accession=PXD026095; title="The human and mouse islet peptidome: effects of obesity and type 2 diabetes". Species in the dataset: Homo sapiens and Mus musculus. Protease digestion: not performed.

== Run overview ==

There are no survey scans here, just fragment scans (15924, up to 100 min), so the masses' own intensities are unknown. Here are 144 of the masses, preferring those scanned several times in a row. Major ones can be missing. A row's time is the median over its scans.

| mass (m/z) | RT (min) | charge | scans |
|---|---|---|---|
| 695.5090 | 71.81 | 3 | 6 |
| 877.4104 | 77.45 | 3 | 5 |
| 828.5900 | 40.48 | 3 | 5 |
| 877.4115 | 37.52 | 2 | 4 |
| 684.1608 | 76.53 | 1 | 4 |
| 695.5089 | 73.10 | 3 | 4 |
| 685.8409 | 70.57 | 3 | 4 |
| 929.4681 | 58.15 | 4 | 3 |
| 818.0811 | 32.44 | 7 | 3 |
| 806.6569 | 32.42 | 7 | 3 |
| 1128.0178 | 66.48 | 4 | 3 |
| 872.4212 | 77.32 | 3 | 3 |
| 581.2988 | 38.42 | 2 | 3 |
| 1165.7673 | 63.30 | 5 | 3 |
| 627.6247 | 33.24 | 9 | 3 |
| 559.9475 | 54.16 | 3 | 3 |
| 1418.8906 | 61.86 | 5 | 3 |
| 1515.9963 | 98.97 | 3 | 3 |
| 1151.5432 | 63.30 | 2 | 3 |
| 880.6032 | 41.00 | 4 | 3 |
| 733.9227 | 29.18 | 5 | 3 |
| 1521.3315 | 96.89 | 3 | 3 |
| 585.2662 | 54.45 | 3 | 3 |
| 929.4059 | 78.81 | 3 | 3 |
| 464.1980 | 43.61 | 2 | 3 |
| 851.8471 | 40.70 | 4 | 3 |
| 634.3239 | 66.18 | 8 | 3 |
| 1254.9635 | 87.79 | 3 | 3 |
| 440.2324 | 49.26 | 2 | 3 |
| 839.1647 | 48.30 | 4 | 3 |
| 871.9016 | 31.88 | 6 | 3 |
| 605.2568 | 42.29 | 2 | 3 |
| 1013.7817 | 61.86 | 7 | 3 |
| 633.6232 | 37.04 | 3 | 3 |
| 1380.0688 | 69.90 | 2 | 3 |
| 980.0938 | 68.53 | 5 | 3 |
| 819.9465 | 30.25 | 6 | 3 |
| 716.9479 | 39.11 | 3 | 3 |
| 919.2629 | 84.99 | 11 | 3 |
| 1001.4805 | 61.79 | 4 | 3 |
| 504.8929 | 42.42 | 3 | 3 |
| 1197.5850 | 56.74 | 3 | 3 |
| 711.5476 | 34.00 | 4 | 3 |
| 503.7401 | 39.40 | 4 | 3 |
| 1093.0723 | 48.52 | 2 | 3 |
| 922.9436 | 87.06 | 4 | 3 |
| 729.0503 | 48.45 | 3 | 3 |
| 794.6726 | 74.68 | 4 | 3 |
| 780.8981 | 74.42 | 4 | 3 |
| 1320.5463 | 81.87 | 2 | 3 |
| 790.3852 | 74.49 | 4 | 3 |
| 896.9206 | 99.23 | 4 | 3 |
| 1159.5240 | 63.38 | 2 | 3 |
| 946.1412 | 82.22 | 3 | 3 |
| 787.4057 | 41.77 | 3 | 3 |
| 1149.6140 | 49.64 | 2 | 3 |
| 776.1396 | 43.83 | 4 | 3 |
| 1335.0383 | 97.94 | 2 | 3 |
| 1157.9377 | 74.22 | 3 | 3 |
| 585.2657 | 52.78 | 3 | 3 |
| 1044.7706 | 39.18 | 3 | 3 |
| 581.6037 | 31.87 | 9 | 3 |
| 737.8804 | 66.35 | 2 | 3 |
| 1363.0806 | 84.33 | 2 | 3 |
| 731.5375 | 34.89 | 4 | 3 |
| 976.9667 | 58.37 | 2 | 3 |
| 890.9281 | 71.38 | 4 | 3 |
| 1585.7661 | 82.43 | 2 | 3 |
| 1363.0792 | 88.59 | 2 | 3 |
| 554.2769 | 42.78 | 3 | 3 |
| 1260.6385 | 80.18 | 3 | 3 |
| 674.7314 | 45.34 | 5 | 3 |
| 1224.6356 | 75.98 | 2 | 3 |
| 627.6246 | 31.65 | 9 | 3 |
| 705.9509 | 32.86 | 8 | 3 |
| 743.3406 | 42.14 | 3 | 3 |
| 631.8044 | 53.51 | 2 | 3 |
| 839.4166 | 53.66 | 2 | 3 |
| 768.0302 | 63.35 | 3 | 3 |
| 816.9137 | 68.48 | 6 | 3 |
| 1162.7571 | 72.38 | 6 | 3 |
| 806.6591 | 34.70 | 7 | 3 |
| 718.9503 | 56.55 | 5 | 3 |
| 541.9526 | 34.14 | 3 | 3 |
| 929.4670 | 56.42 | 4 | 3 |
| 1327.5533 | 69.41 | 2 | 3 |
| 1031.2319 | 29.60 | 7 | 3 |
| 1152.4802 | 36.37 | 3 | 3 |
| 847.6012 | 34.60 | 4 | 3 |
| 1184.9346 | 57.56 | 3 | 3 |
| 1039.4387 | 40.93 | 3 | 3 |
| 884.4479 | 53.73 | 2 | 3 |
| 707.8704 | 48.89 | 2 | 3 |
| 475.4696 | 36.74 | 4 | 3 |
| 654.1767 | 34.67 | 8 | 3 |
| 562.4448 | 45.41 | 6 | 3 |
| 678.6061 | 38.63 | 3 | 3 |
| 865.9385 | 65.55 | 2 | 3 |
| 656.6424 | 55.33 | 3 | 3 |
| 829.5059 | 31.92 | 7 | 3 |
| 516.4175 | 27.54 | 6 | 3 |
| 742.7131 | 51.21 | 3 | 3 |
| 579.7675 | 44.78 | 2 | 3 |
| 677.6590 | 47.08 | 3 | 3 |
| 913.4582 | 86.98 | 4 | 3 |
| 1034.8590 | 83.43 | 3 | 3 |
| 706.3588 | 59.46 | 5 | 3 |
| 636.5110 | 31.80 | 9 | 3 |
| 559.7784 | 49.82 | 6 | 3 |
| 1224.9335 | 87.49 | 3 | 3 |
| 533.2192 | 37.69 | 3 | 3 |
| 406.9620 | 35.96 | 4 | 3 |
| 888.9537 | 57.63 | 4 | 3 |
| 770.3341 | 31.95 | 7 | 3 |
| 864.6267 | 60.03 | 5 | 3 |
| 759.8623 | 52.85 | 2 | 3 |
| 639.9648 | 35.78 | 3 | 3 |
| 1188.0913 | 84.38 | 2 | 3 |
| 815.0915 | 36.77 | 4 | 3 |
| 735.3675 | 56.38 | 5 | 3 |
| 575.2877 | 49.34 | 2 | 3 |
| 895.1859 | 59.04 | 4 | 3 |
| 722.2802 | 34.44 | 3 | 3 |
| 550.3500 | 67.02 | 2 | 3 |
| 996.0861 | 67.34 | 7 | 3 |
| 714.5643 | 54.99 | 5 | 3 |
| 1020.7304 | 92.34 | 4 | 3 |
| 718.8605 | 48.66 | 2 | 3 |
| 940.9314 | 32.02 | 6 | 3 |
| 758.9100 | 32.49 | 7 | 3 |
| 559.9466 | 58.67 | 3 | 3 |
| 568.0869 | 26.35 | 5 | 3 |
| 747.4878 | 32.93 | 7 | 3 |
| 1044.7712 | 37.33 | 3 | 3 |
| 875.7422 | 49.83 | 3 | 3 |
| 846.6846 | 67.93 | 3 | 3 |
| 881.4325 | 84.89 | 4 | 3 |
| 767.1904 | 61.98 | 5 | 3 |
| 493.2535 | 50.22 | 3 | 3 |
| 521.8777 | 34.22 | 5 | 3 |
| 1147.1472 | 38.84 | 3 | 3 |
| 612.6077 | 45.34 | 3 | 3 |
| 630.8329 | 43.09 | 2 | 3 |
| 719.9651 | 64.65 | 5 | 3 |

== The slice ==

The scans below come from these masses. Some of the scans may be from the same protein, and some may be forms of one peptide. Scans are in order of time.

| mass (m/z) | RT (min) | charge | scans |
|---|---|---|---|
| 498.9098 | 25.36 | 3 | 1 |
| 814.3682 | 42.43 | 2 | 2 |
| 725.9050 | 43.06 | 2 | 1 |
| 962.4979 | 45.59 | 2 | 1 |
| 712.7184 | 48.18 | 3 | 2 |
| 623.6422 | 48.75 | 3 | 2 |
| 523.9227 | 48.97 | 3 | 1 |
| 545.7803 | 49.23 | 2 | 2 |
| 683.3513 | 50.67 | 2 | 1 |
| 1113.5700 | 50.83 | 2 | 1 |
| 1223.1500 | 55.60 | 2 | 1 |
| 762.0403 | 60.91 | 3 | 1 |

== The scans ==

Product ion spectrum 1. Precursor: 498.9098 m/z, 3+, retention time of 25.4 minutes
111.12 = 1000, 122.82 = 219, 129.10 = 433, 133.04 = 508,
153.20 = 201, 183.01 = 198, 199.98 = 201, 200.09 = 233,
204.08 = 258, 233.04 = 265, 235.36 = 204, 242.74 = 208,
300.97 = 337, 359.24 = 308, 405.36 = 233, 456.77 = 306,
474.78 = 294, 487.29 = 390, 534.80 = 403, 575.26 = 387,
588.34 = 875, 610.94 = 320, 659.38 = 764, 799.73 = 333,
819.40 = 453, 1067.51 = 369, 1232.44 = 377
Rank 1: KC(cam)NTATC(cam)ATQRLA
Probability: 90%
From: Islet amyloid polypeptide (Iapp, P12968, Mus musculus)
Ion assignments: 133.04: imm(C(cam)), 359.24: y3, 487.29: y4, 575.26: b5, 588.34: y5, 659.38: y6

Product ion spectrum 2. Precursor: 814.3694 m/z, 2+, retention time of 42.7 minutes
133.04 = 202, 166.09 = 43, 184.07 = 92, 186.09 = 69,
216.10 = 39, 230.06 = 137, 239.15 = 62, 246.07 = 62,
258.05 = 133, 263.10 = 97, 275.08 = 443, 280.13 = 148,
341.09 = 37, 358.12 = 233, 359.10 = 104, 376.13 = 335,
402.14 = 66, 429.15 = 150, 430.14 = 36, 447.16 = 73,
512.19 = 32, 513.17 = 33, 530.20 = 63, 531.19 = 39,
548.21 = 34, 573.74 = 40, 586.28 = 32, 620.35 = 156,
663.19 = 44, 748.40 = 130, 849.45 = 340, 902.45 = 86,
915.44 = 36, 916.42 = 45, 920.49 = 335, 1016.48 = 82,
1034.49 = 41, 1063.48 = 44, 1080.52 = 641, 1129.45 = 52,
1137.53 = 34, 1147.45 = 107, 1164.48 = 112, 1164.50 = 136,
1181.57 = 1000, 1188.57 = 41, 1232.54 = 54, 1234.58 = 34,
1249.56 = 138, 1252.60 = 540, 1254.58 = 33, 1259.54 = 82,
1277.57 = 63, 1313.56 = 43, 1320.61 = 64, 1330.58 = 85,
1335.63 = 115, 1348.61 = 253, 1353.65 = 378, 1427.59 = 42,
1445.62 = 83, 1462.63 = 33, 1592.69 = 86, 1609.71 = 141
Rank 1: C(cam)NTATC(cam)ATQRLANF
Probability: 99%
From: Islet amyloid polypeptide (Iapp, P12968, Mus musculus)
Ion assignments: 133.04: a1, 166.09: y1, 186.09: int AN, 216.10: int NT, 258.05: b2-NH3, 263.10: y2-NH3, 275.08: b2, 280.13: y2, 358.12: b3-H2O, 359.10: b3-NH3, 376.13: b3, 429.15: b4-H2O, 430.14: b4-NH3, 447.16: b4, 530.20: b5-H2O, 531.19: b5-NH3, 548.21: b5, 573.74: b10-H2O(2+), 620.35: y5, 748.40: y6, 849.45: y7, 920.49: y8, 1063.48: y9-NH3, 1080.52: y9, 1147.45: b10-NH3, 1164.48: b10, 1181.57: y10, 1252.60: y11, 1277.57: b11, 1320.61: a12, 1330.58: b12-H2O, 1348.61: b12, 1353.65: y12, 1445.62: b13-NH3, 1462.63: b13

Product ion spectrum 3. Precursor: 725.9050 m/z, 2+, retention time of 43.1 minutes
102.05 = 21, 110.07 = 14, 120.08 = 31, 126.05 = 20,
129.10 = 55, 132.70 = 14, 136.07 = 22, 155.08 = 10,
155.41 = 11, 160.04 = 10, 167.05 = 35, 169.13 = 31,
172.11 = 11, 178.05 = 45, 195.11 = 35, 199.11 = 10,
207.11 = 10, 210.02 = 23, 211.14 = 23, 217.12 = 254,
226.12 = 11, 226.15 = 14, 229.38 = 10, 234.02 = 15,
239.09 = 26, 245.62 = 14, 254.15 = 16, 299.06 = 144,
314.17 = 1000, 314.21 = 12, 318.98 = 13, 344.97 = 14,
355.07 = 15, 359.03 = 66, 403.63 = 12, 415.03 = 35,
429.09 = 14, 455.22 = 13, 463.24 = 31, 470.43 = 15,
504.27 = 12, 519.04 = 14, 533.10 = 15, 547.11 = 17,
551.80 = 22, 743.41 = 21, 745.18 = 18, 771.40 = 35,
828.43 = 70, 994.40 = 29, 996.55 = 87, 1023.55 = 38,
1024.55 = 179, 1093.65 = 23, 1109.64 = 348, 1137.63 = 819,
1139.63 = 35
Rank 1: VRSSNNLGPVLPPT
Probability: 90%
From: Islet amyloid polypeptide (Iapp, P12968, Mus musculus)
Ion assignments: 102.05: y1-H2O, 155.08: int GP, 195.11: int PP, 199.11: y2-H2O, 211.14: int LP, 217.12: y2, 254.15: int GPV, 314.17: y3, 463.24: b9(2+), 504.27: b10-NH3(2+), 743.41: a7, 771.40: b7, 828.43: b8, 996.55: a10, 1024.55: b10, 1109.64: a11, 1137.63: b11

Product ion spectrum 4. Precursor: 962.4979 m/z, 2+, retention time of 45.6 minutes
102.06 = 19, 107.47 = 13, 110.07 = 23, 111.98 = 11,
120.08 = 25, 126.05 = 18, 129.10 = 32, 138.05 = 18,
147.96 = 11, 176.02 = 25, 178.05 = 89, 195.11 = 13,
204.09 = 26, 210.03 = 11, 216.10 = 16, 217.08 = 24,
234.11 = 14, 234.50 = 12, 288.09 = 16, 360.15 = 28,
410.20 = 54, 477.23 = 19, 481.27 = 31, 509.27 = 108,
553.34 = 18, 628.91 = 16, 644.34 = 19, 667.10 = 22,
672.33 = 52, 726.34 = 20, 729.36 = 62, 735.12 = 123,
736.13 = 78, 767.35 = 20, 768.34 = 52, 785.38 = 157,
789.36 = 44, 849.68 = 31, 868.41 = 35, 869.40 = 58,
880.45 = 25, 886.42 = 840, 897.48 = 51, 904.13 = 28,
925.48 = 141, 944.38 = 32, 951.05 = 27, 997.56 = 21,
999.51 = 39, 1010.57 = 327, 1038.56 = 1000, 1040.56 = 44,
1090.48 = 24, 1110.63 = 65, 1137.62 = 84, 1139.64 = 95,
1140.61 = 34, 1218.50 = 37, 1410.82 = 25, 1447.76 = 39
Rank 1: RSSNNLGPVLPPTNVGSNT
Probability: 90%
From: Islet amyloid polypeptide (Iapp, P12968, Mus musculus)
Ion assignments: 102.06: y1-H2O, 195.11: int PP, 216.10: y2-H2O, 217.08: y2-NH3, 234.11: y2, 360.15: y4-H2O, 410.20: int PPTN, 477.23: y5, 509.27: int PPTNV, 644.34: a6, 672.33: b6, 729.36: b7, 789.36: y8, 868.41: y9-H2O, 869.40: y9-NH3, 886.42: y9, 925.48: b9, 999.51: y10, 1010.57: a10, 1038.56: b10, 1447.76: b14

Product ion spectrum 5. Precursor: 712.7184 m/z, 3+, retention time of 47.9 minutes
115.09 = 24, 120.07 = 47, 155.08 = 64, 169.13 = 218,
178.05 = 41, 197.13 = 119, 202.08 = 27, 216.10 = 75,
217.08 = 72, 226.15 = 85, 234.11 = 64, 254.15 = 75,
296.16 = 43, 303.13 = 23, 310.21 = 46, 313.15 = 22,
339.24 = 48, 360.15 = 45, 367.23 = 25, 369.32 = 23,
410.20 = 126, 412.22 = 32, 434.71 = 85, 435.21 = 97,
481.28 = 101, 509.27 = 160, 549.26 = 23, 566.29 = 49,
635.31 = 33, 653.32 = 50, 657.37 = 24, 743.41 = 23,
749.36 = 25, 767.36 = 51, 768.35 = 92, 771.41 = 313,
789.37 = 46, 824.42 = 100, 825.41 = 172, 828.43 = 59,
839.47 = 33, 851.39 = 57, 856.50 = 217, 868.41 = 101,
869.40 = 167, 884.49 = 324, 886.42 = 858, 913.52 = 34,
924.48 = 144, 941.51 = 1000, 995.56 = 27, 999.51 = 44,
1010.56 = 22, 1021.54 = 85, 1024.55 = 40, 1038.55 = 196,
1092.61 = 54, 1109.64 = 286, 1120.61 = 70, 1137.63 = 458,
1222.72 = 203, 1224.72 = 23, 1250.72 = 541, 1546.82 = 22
Relative to scan 4, this peptide measures about 212.15 Da heavier. The peaks in common include scan 4's y2, y8, y9 and y10. Moved by the same mass: that scan's b6 to 884.49 (b8 here), b7 to 941.51 (b9 here), b9 to 1137.63 (b11 here), b10 to 1250.72 (b12 here).
Rank 1: LVRSSNNLGPVLPPTNVGSNT
Probability: 99%
From: Islet amyloid polypeptide (Iapp, P12968, Mus musculus)
Ion assignments: 120.07: y1, 155.08: int GP, 169.13: int PV-CO, 197.13: int PV, 202.08: int SN, 216.10: y2-H2O, 217.08: y2-NH3, 234.11: y2, 254.15: int GPV, 296.16: int PPT, 303.13: y3-H2O, 310.21: int PVL, 313.15: int PTN, 360.15: y4-H2O, 367.23: int LGPV, 410.20: int PPTN, 412.22: int PTNV, 509.27: int PPTNV, 566.29: int PPTNVG, 657.37: b6, 743.41: a7, 771.41: b7, 789.37: y8, 856.50: a8, 868.41: y9-H2O, 869.40: y9-NH3, 884.49: b8, 886.42: y9, 913.52: a9, 924.48: b9-NH3, 941.51: b9, 999.51: y10, 1021.54: b10-NH3, 1109.64: a11, 1120.61: b11-NH3, 1137.63: b11, 1222.72: a12, 1250.72: b12

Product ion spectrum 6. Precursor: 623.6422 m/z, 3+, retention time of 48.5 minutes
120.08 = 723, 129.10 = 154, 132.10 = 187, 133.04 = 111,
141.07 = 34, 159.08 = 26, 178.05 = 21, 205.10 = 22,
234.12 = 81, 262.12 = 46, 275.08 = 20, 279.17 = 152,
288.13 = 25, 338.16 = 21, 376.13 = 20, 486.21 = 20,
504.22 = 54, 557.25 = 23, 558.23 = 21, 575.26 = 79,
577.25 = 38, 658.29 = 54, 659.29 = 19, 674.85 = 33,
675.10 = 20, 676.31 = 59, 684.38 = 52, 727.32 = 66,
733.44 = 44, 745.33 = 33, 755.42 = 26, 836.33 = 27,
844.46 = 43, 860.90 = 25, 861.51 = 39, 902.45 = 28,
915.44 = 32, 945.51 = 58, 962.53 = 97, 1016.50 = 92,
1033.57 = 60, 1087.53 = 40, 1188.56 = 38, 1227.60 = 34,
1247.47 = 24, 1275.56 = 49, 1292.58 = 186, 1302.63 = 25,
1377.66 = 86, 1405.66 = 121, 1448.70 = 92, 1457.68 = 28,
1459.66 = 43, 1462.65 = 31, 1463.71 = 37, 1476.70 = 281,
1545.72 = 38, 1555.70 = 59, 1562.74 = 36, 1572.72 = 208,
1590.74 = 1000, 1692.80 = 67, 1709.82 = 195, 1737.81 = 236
Compared with scan 1, the neutral mass is about 374.20 Da heavier. Shared peaks include that scan's b5. Moved by the same mass: that scan's y3 to 733.44 (y6 here), y5 to 962.53 (y8 here), y6 to 1033.57 (y9 here).
Rank 1: KC(cam)NTATC(cam)ATQRLANFL
Probability: 99%
From: Islet amyloid polypeptide (Iapp, P12968, Mus musculus)
Ion assignments: 120.08: imm(F), 132.10: y1, 133.04: imm(C(cam)), 234.12: int NF-CO, 262.12: int NF, 275.08: int C(cam)N, 279.17: y2, 288.13: b5(2+), 376.13: int C(cam)NT, 486.21: b4-H2O, 504.22: b4, 557.25: b5-H2O, 558.23: b5-NH3, 575.26: b5, 658.29: b6-H2O, 676.31: b6, 733.44: y6, 836.33: b7, 844.46: y7-NH3, 860.90: b15-NH3(2+), 945.51: y8-NH3, 962.53: y8, 1033.57: y9, 1275.56: b11-NH3, 1292.58: b11, 1377.66: a12, 1405.66: b12, 1448.70: a13, 1459.66: b13-NH3, 1476.70: b13, 1562.74: a14, 1572.72: b14-H2O, 1590.74: b14, 1709.82: a15, 1737.81: b15

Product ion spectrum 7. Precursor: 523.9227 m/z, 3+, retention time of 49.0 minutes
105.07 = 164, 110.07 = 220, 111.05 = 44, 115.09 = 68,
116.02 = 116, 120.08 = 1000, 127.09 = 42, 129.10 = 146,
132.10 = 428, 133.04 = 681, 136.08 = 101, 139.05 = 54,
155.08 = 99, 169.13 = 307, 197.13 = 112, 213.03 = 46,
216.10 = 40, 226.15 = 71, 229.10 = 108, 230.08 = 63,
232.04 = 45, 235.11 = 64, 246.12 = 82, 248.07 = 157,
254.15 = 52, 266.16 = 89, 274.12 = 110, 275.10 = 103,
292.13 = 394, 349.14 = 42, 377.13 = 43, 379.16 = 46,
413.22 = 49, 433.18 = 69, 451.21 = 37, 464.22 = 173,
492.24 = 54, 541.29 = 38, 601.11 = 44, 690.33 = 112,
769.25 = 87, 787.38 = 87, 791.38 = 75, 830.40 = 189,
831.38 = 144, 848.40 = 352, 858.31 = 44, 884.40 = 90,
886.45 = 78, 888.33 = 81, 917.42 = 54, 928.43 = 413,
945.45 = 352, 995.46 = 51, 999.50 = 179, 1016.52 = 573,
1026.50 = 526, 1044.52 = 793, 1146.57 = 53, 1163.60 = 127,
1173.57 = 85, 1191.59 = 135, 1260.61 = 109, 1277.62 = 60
Rank 1: HKFYNTGPVFSC(cam)L
Probability: 99%
From: Urocortin-3 (Ucn3, Q924A4, Mus musculus)
Ion assignments: 110.07: imm(H), 120.08: imm(F), 127.09: int GP-CO, 132.10: y1, 133.04: imm(C(cam)), 136.08: imm(Y), 155.08: int GP, 169.13: int PV-CO, 197.13: int PV, 216.10: int NT, 235.11: int FS, 248.07: int SC(cam), 254.15: int GPV, 266.16: b2, 274.12: y2-H2O, 292.13: y2, 379.16: y3, 413.22: b3, 464.22: b8-H2O(2+), 690.33: b5, 791.38: b6, 830.40: b7-H2O, 831.38: b7-NH3, 848.40: b7, 928.43: b8-NH3, 945.45: b8, 1016.52: a9, 1026.50: b9-H2O, 1044.52: b9, 1163.60: a10, 1173.57: b10-H2O, 1191.59: b10, 1260.61: b11-H2O

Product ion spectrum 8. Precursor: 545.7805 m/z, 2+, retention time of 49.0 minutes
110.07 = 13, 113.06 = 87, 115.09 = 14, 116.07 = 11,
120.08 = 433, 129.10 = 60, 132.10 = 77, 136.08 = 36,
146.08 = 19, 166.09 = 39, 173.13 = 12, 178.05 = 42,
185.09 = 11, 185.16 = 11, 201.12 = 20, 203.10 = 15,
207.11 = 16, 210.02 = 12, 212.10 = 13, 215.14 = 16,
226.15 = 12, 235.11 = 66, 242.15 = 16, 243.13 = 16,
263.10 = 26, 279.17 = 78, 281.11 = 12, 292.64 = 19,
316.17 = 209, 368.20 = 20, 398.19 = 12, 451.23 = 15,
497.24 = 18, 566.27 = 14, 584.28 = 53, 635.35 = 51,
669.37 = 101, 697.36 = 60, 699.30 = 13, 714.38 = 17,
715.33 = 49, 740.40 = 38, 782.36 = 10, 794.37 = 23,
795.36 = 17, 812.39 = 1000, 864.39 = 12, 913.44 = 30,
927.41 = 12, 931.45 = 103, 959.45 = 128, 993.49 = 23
Rank 1: PNRESLDFL
Probability: 98%
From: Islet amyloid polypeptide (Iapp, P12968, Mus musculus)
Ion assignments: 120.08: imm(F), 132.10: y1, 173.13: int SL-CO, 201.12: int SL, 212.10: b2, 235.11: int DF-CO, 263.10: int DF, 279.17: y2, 292.64: b5(2+), 368.20: b3, 497.24: b4, 566.27: b5-H2O, 584.28: b5, 669.37: a6, 697.36: b6, 794.37: b7-H2O, 795.36: b7-NH3, 812.39: b7, 931.45: a8, 959.45: b8, 993.49: y8

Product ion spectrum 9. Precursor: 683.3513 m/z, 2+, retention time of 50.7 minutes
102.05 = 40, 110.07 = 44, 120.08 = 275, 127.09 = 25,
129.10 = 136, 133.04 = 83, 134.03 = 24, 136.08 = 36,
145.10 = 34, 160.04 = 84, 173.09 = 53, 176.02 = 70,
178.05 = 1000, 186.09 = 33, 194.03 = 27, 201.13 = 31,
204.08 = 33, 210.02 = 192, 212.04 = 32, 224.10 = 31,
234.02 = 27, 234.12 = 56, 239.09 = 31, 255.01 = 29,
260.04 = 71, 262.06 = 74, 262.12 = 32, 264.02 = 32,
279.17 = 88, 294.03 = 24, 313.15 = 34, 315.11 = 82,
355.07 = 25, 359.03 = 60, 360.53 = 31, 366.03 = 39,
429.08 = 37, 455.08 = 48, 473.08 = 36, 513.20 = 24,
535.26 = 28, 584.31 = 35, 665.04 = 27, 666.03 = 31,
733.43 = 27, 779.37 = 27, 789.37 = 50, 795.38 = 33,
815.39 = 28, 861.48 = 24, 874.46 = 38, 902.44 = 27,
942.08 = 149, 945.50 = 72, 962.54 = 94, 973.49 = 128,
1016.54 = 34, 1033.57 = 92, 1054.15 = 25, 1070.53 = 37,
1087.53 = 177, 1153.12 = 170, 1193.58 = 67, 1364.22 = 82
Against scan 6, this peptide measures about 503.22 Da lighter. Shared peaks include scan 6's y2, y6, y8 and y9. Moved by the same mass: scan 6's b6 to 173.09 (b2 here), b11 to 789.37 (b7 here), b12 to 902.44 (b8 here), b13 to 973.49 (b9 here), b14 to 1087.53 (b10 here).
Rank 1: ATC(cam)ATQRLANFL
Probability: 99%
From: Islet amyloid polypeptide (Iapp, P12968, Mus musculus)
Ion assignments: 120.08: imm(F), 133.04: imm(C(cam)), 145.10: a2, 173.09: b2, 279.17: y2, 315.11: b3-H2O, 535.26: b10-H2O(2+), 733.43: y6, 789.37: b7, 861.48: y7, 874.46: a8, 902.44: b8, 945.50: y8-NH3, 962.54: y8, 973.49: b9, 1016.54: y9-NH3, 1033.57: y9, 1087.53: b10, 1193.58: y10

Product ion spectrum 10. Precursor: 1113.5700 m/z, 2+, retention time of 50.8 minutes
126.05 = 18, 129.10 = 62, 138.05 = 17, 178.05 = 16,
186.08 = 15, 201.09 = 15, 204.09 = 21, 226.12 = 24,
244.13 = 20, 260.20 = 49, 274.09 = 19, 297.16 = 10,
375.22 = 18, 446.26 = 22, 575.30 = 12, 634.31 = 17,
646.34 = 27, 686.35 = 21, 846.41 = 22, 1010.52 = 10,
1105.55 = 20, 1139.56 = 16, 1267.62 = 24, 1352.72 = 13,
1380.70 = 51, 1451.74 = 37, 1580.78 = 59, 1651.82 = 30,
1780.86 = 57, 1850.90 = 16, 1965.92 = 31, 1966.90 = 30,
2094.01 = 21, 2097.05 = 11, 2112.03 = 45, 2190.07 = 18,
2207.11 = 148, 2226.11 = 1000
Rank 1: ELSAERPLNEQIAEAEADKI
Probability: 99%
From: Secretogranin-3 (Scg3, P47867, Mus musculus)
Ion assignments: 260.20: y2, 375.22: y3, 446.26: y4, 575.30: y5, 634.31: b11(2+), 646.34: y6, 686.35: b6, 846.41: y8, 1010.52: b9, 1139.56: b10, 1267.62: b11, 1352.72: a12, 1380.70: b12, 1451.74: b13, 1580.78: b14, 1651.82: b15, 1780.86: b16, 1966.90: b18, 2097.05: y19, 2226.11: p

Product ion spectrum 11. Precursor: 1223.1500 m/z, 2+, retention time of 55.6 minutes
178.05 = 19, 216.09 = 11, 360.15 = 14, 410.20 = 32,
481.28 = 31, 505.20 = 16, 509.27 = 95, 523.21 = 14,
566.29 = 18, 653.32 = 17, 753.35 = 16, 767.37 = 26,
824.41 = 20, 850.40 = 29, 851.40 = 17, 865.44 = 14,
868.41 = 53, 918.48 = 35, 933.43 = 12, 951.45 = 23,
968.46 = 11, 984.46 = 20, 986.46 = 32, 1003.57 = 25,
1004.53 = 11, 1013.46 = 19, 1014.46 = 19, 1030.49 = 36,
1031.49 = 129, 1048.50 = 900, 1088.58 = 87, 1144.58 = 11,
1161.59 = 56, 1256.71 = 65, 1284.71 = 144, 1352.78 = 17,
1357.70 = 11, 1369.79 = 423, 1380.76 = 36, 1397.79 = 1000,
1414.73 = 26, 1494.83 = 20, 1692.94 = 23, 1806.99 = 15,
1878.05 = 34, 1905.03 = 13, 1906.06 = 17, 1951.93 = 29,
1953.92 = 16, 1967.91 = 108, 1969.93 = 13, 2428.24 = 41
Rank 1: FLVRSSNNLGPVLPPTNVGSNTY-(amid)
Probability: 90%
From: Islet amyloid polypeptide (Iapp, P12968, Mus musculus)
Ion assignments: 410.20: int PPTN, 509.27: int PPTNV, 523.21: y5-NH3, 566.29: int PPTNVG, 753.35: y7, 918.48: b8, 933.43: y9-H2O, 951.45: y9, 1030.49: y10-H2O, 1031.49: y10-NH3, 1048.50: y10, 1088.58: b10, 1144.58: y11-NH3, 1161.59: y11, 1256.71: a12, 1284.71: b12, 1357.70: y13, 1369.79: a13, 1380.76: b13-NH3, 1397.79: b13, 1414.73: y14, 1494.83: b14, 1692.94: b16, 1806.99: b17, 1878.05: a18, 1906.06: b18

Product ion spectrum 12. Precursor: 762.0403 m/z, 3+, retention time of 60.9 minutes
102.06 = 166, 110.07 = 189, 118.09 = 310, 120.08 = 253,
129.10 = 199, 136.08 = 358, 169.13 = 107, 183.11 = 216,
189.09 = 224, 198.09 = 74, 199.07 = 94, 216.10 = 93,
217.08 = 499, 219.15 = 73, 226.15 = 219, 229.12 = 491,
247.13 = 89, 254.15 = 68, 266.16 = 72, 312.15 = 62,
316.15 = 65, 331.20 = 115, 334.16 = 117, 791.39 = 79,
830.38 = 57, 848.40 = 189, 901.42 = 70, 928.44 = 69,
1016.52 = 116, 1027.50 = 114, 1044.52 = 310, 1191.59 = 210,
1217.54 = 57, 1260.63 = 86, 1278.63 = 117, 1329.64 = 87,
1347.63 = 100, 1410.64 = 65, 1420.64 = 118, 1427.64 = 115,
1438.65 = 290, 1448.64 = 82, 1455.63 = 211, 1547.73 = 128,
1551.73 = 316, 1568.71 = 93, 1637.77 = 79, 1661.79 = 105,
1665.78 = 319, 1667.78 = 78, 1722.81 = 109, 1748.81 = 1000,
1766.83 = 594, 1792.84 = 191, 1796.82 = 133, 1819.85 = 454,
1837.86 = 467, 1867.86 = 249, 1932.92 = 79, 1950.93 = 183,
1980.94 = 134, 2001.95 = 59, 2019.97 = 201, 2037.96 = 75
Compared with scan 7, the neutral mass is about 714.35 Da heavier. The peaks in common include that scan's b2, b6, b7, b9 and b10.
Rank 1: HKFYNTGPVFSC(cam)LNTALSEV
Probability: 99%
From: Urocortin-3 (Ucn3, Q924A4, Mus musculus)
Ion assignments: 102.06: imm(E), 110.07: imm(H), 118.09: y1, 120.08: imm(F), 136.08: imm(Y), 189.09: int SE-CO, 198.09: int NT-H2O, 199.07: int SE-H2O, 216.10: int NT, 217.08: int SE, 229.12: y2-H2O, 247.13: y2, 254.15: int GPV, 266.16: b2, 316.15: y3-H2O, 334.16: y3, 791.39: b6, 848.40: b7, 928.44: b8-NH3, 1027.50: b9-NH3, 1044.52: b9, 1191.59: b10, 1260.63: b11-H2O, 1278.63: b11, 1420.64: b12-H2O, 1438.65: b12, 1551.73: b13, 1665.78: b14, 1748.81: b15-H2O, 1766.83: b15, 1819.85: b16-H2O, 1837.86: b16, 1932.92: b17-H2O, 1950.93: b17, 2001.95: y18-NH3, 2019.97: b18-H2O, 2037.96: b18

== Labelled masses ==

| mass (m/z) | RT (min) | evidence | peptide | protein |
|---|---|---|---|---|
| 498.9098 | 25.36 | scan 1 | KC(cam)NTATC(cam)ATQRLA | Iapp |
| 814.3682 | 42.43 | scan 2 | C(cam)NTATC(cam)ATQRLANF | Iapp |
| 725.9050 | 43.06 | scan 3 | VRSSNNLGPVLPPT | Iapp |
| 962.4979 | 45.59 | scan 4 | RSSNNLGPVLPPTNVGSNT | Iapp |
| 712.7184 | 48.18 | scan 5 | LVRSSNNLGPVLPPTNVGSNT | Iapp |
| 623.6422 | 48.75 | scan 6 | KC(cam)NTATC(cam)ATQRLANFL | Iapp |
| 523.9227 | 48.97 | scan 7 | HKFYNTGPVFSC(cam)L | Ucn3 |
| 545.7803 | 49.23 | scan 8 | PNRESLDFL | Iapp |
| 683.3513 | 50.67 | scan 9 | ATC(cam)ATQRLANFL | Iapp |
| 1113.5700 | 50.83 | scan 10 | ELSAERPLNEQIAEAEADKI | Scg3 |
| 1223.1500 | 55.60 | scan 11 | FLVRSSNNLGPVLPPTNVGSNTY-(amid) | Iapp |
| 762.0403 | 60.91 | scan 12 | HKFYNTGPVFSC(cam)LNTALSEV | Ucn3 |

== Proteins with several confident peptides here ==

- Scans 1, 2, 3, 4, 5, 6, 8, 9 and 11: 9 peptides of Islet amyloid polypeptide (Iapp, P12968, Mus musculus). These scans cover residues 38-74 and 83-91 of its 93 residues.
- Scans 7 and 12: 2 peptides of Urocortin-3 (Ucn3, Q924A4, Mus musculus). These scans cover residues 24-43 of its 164 residues.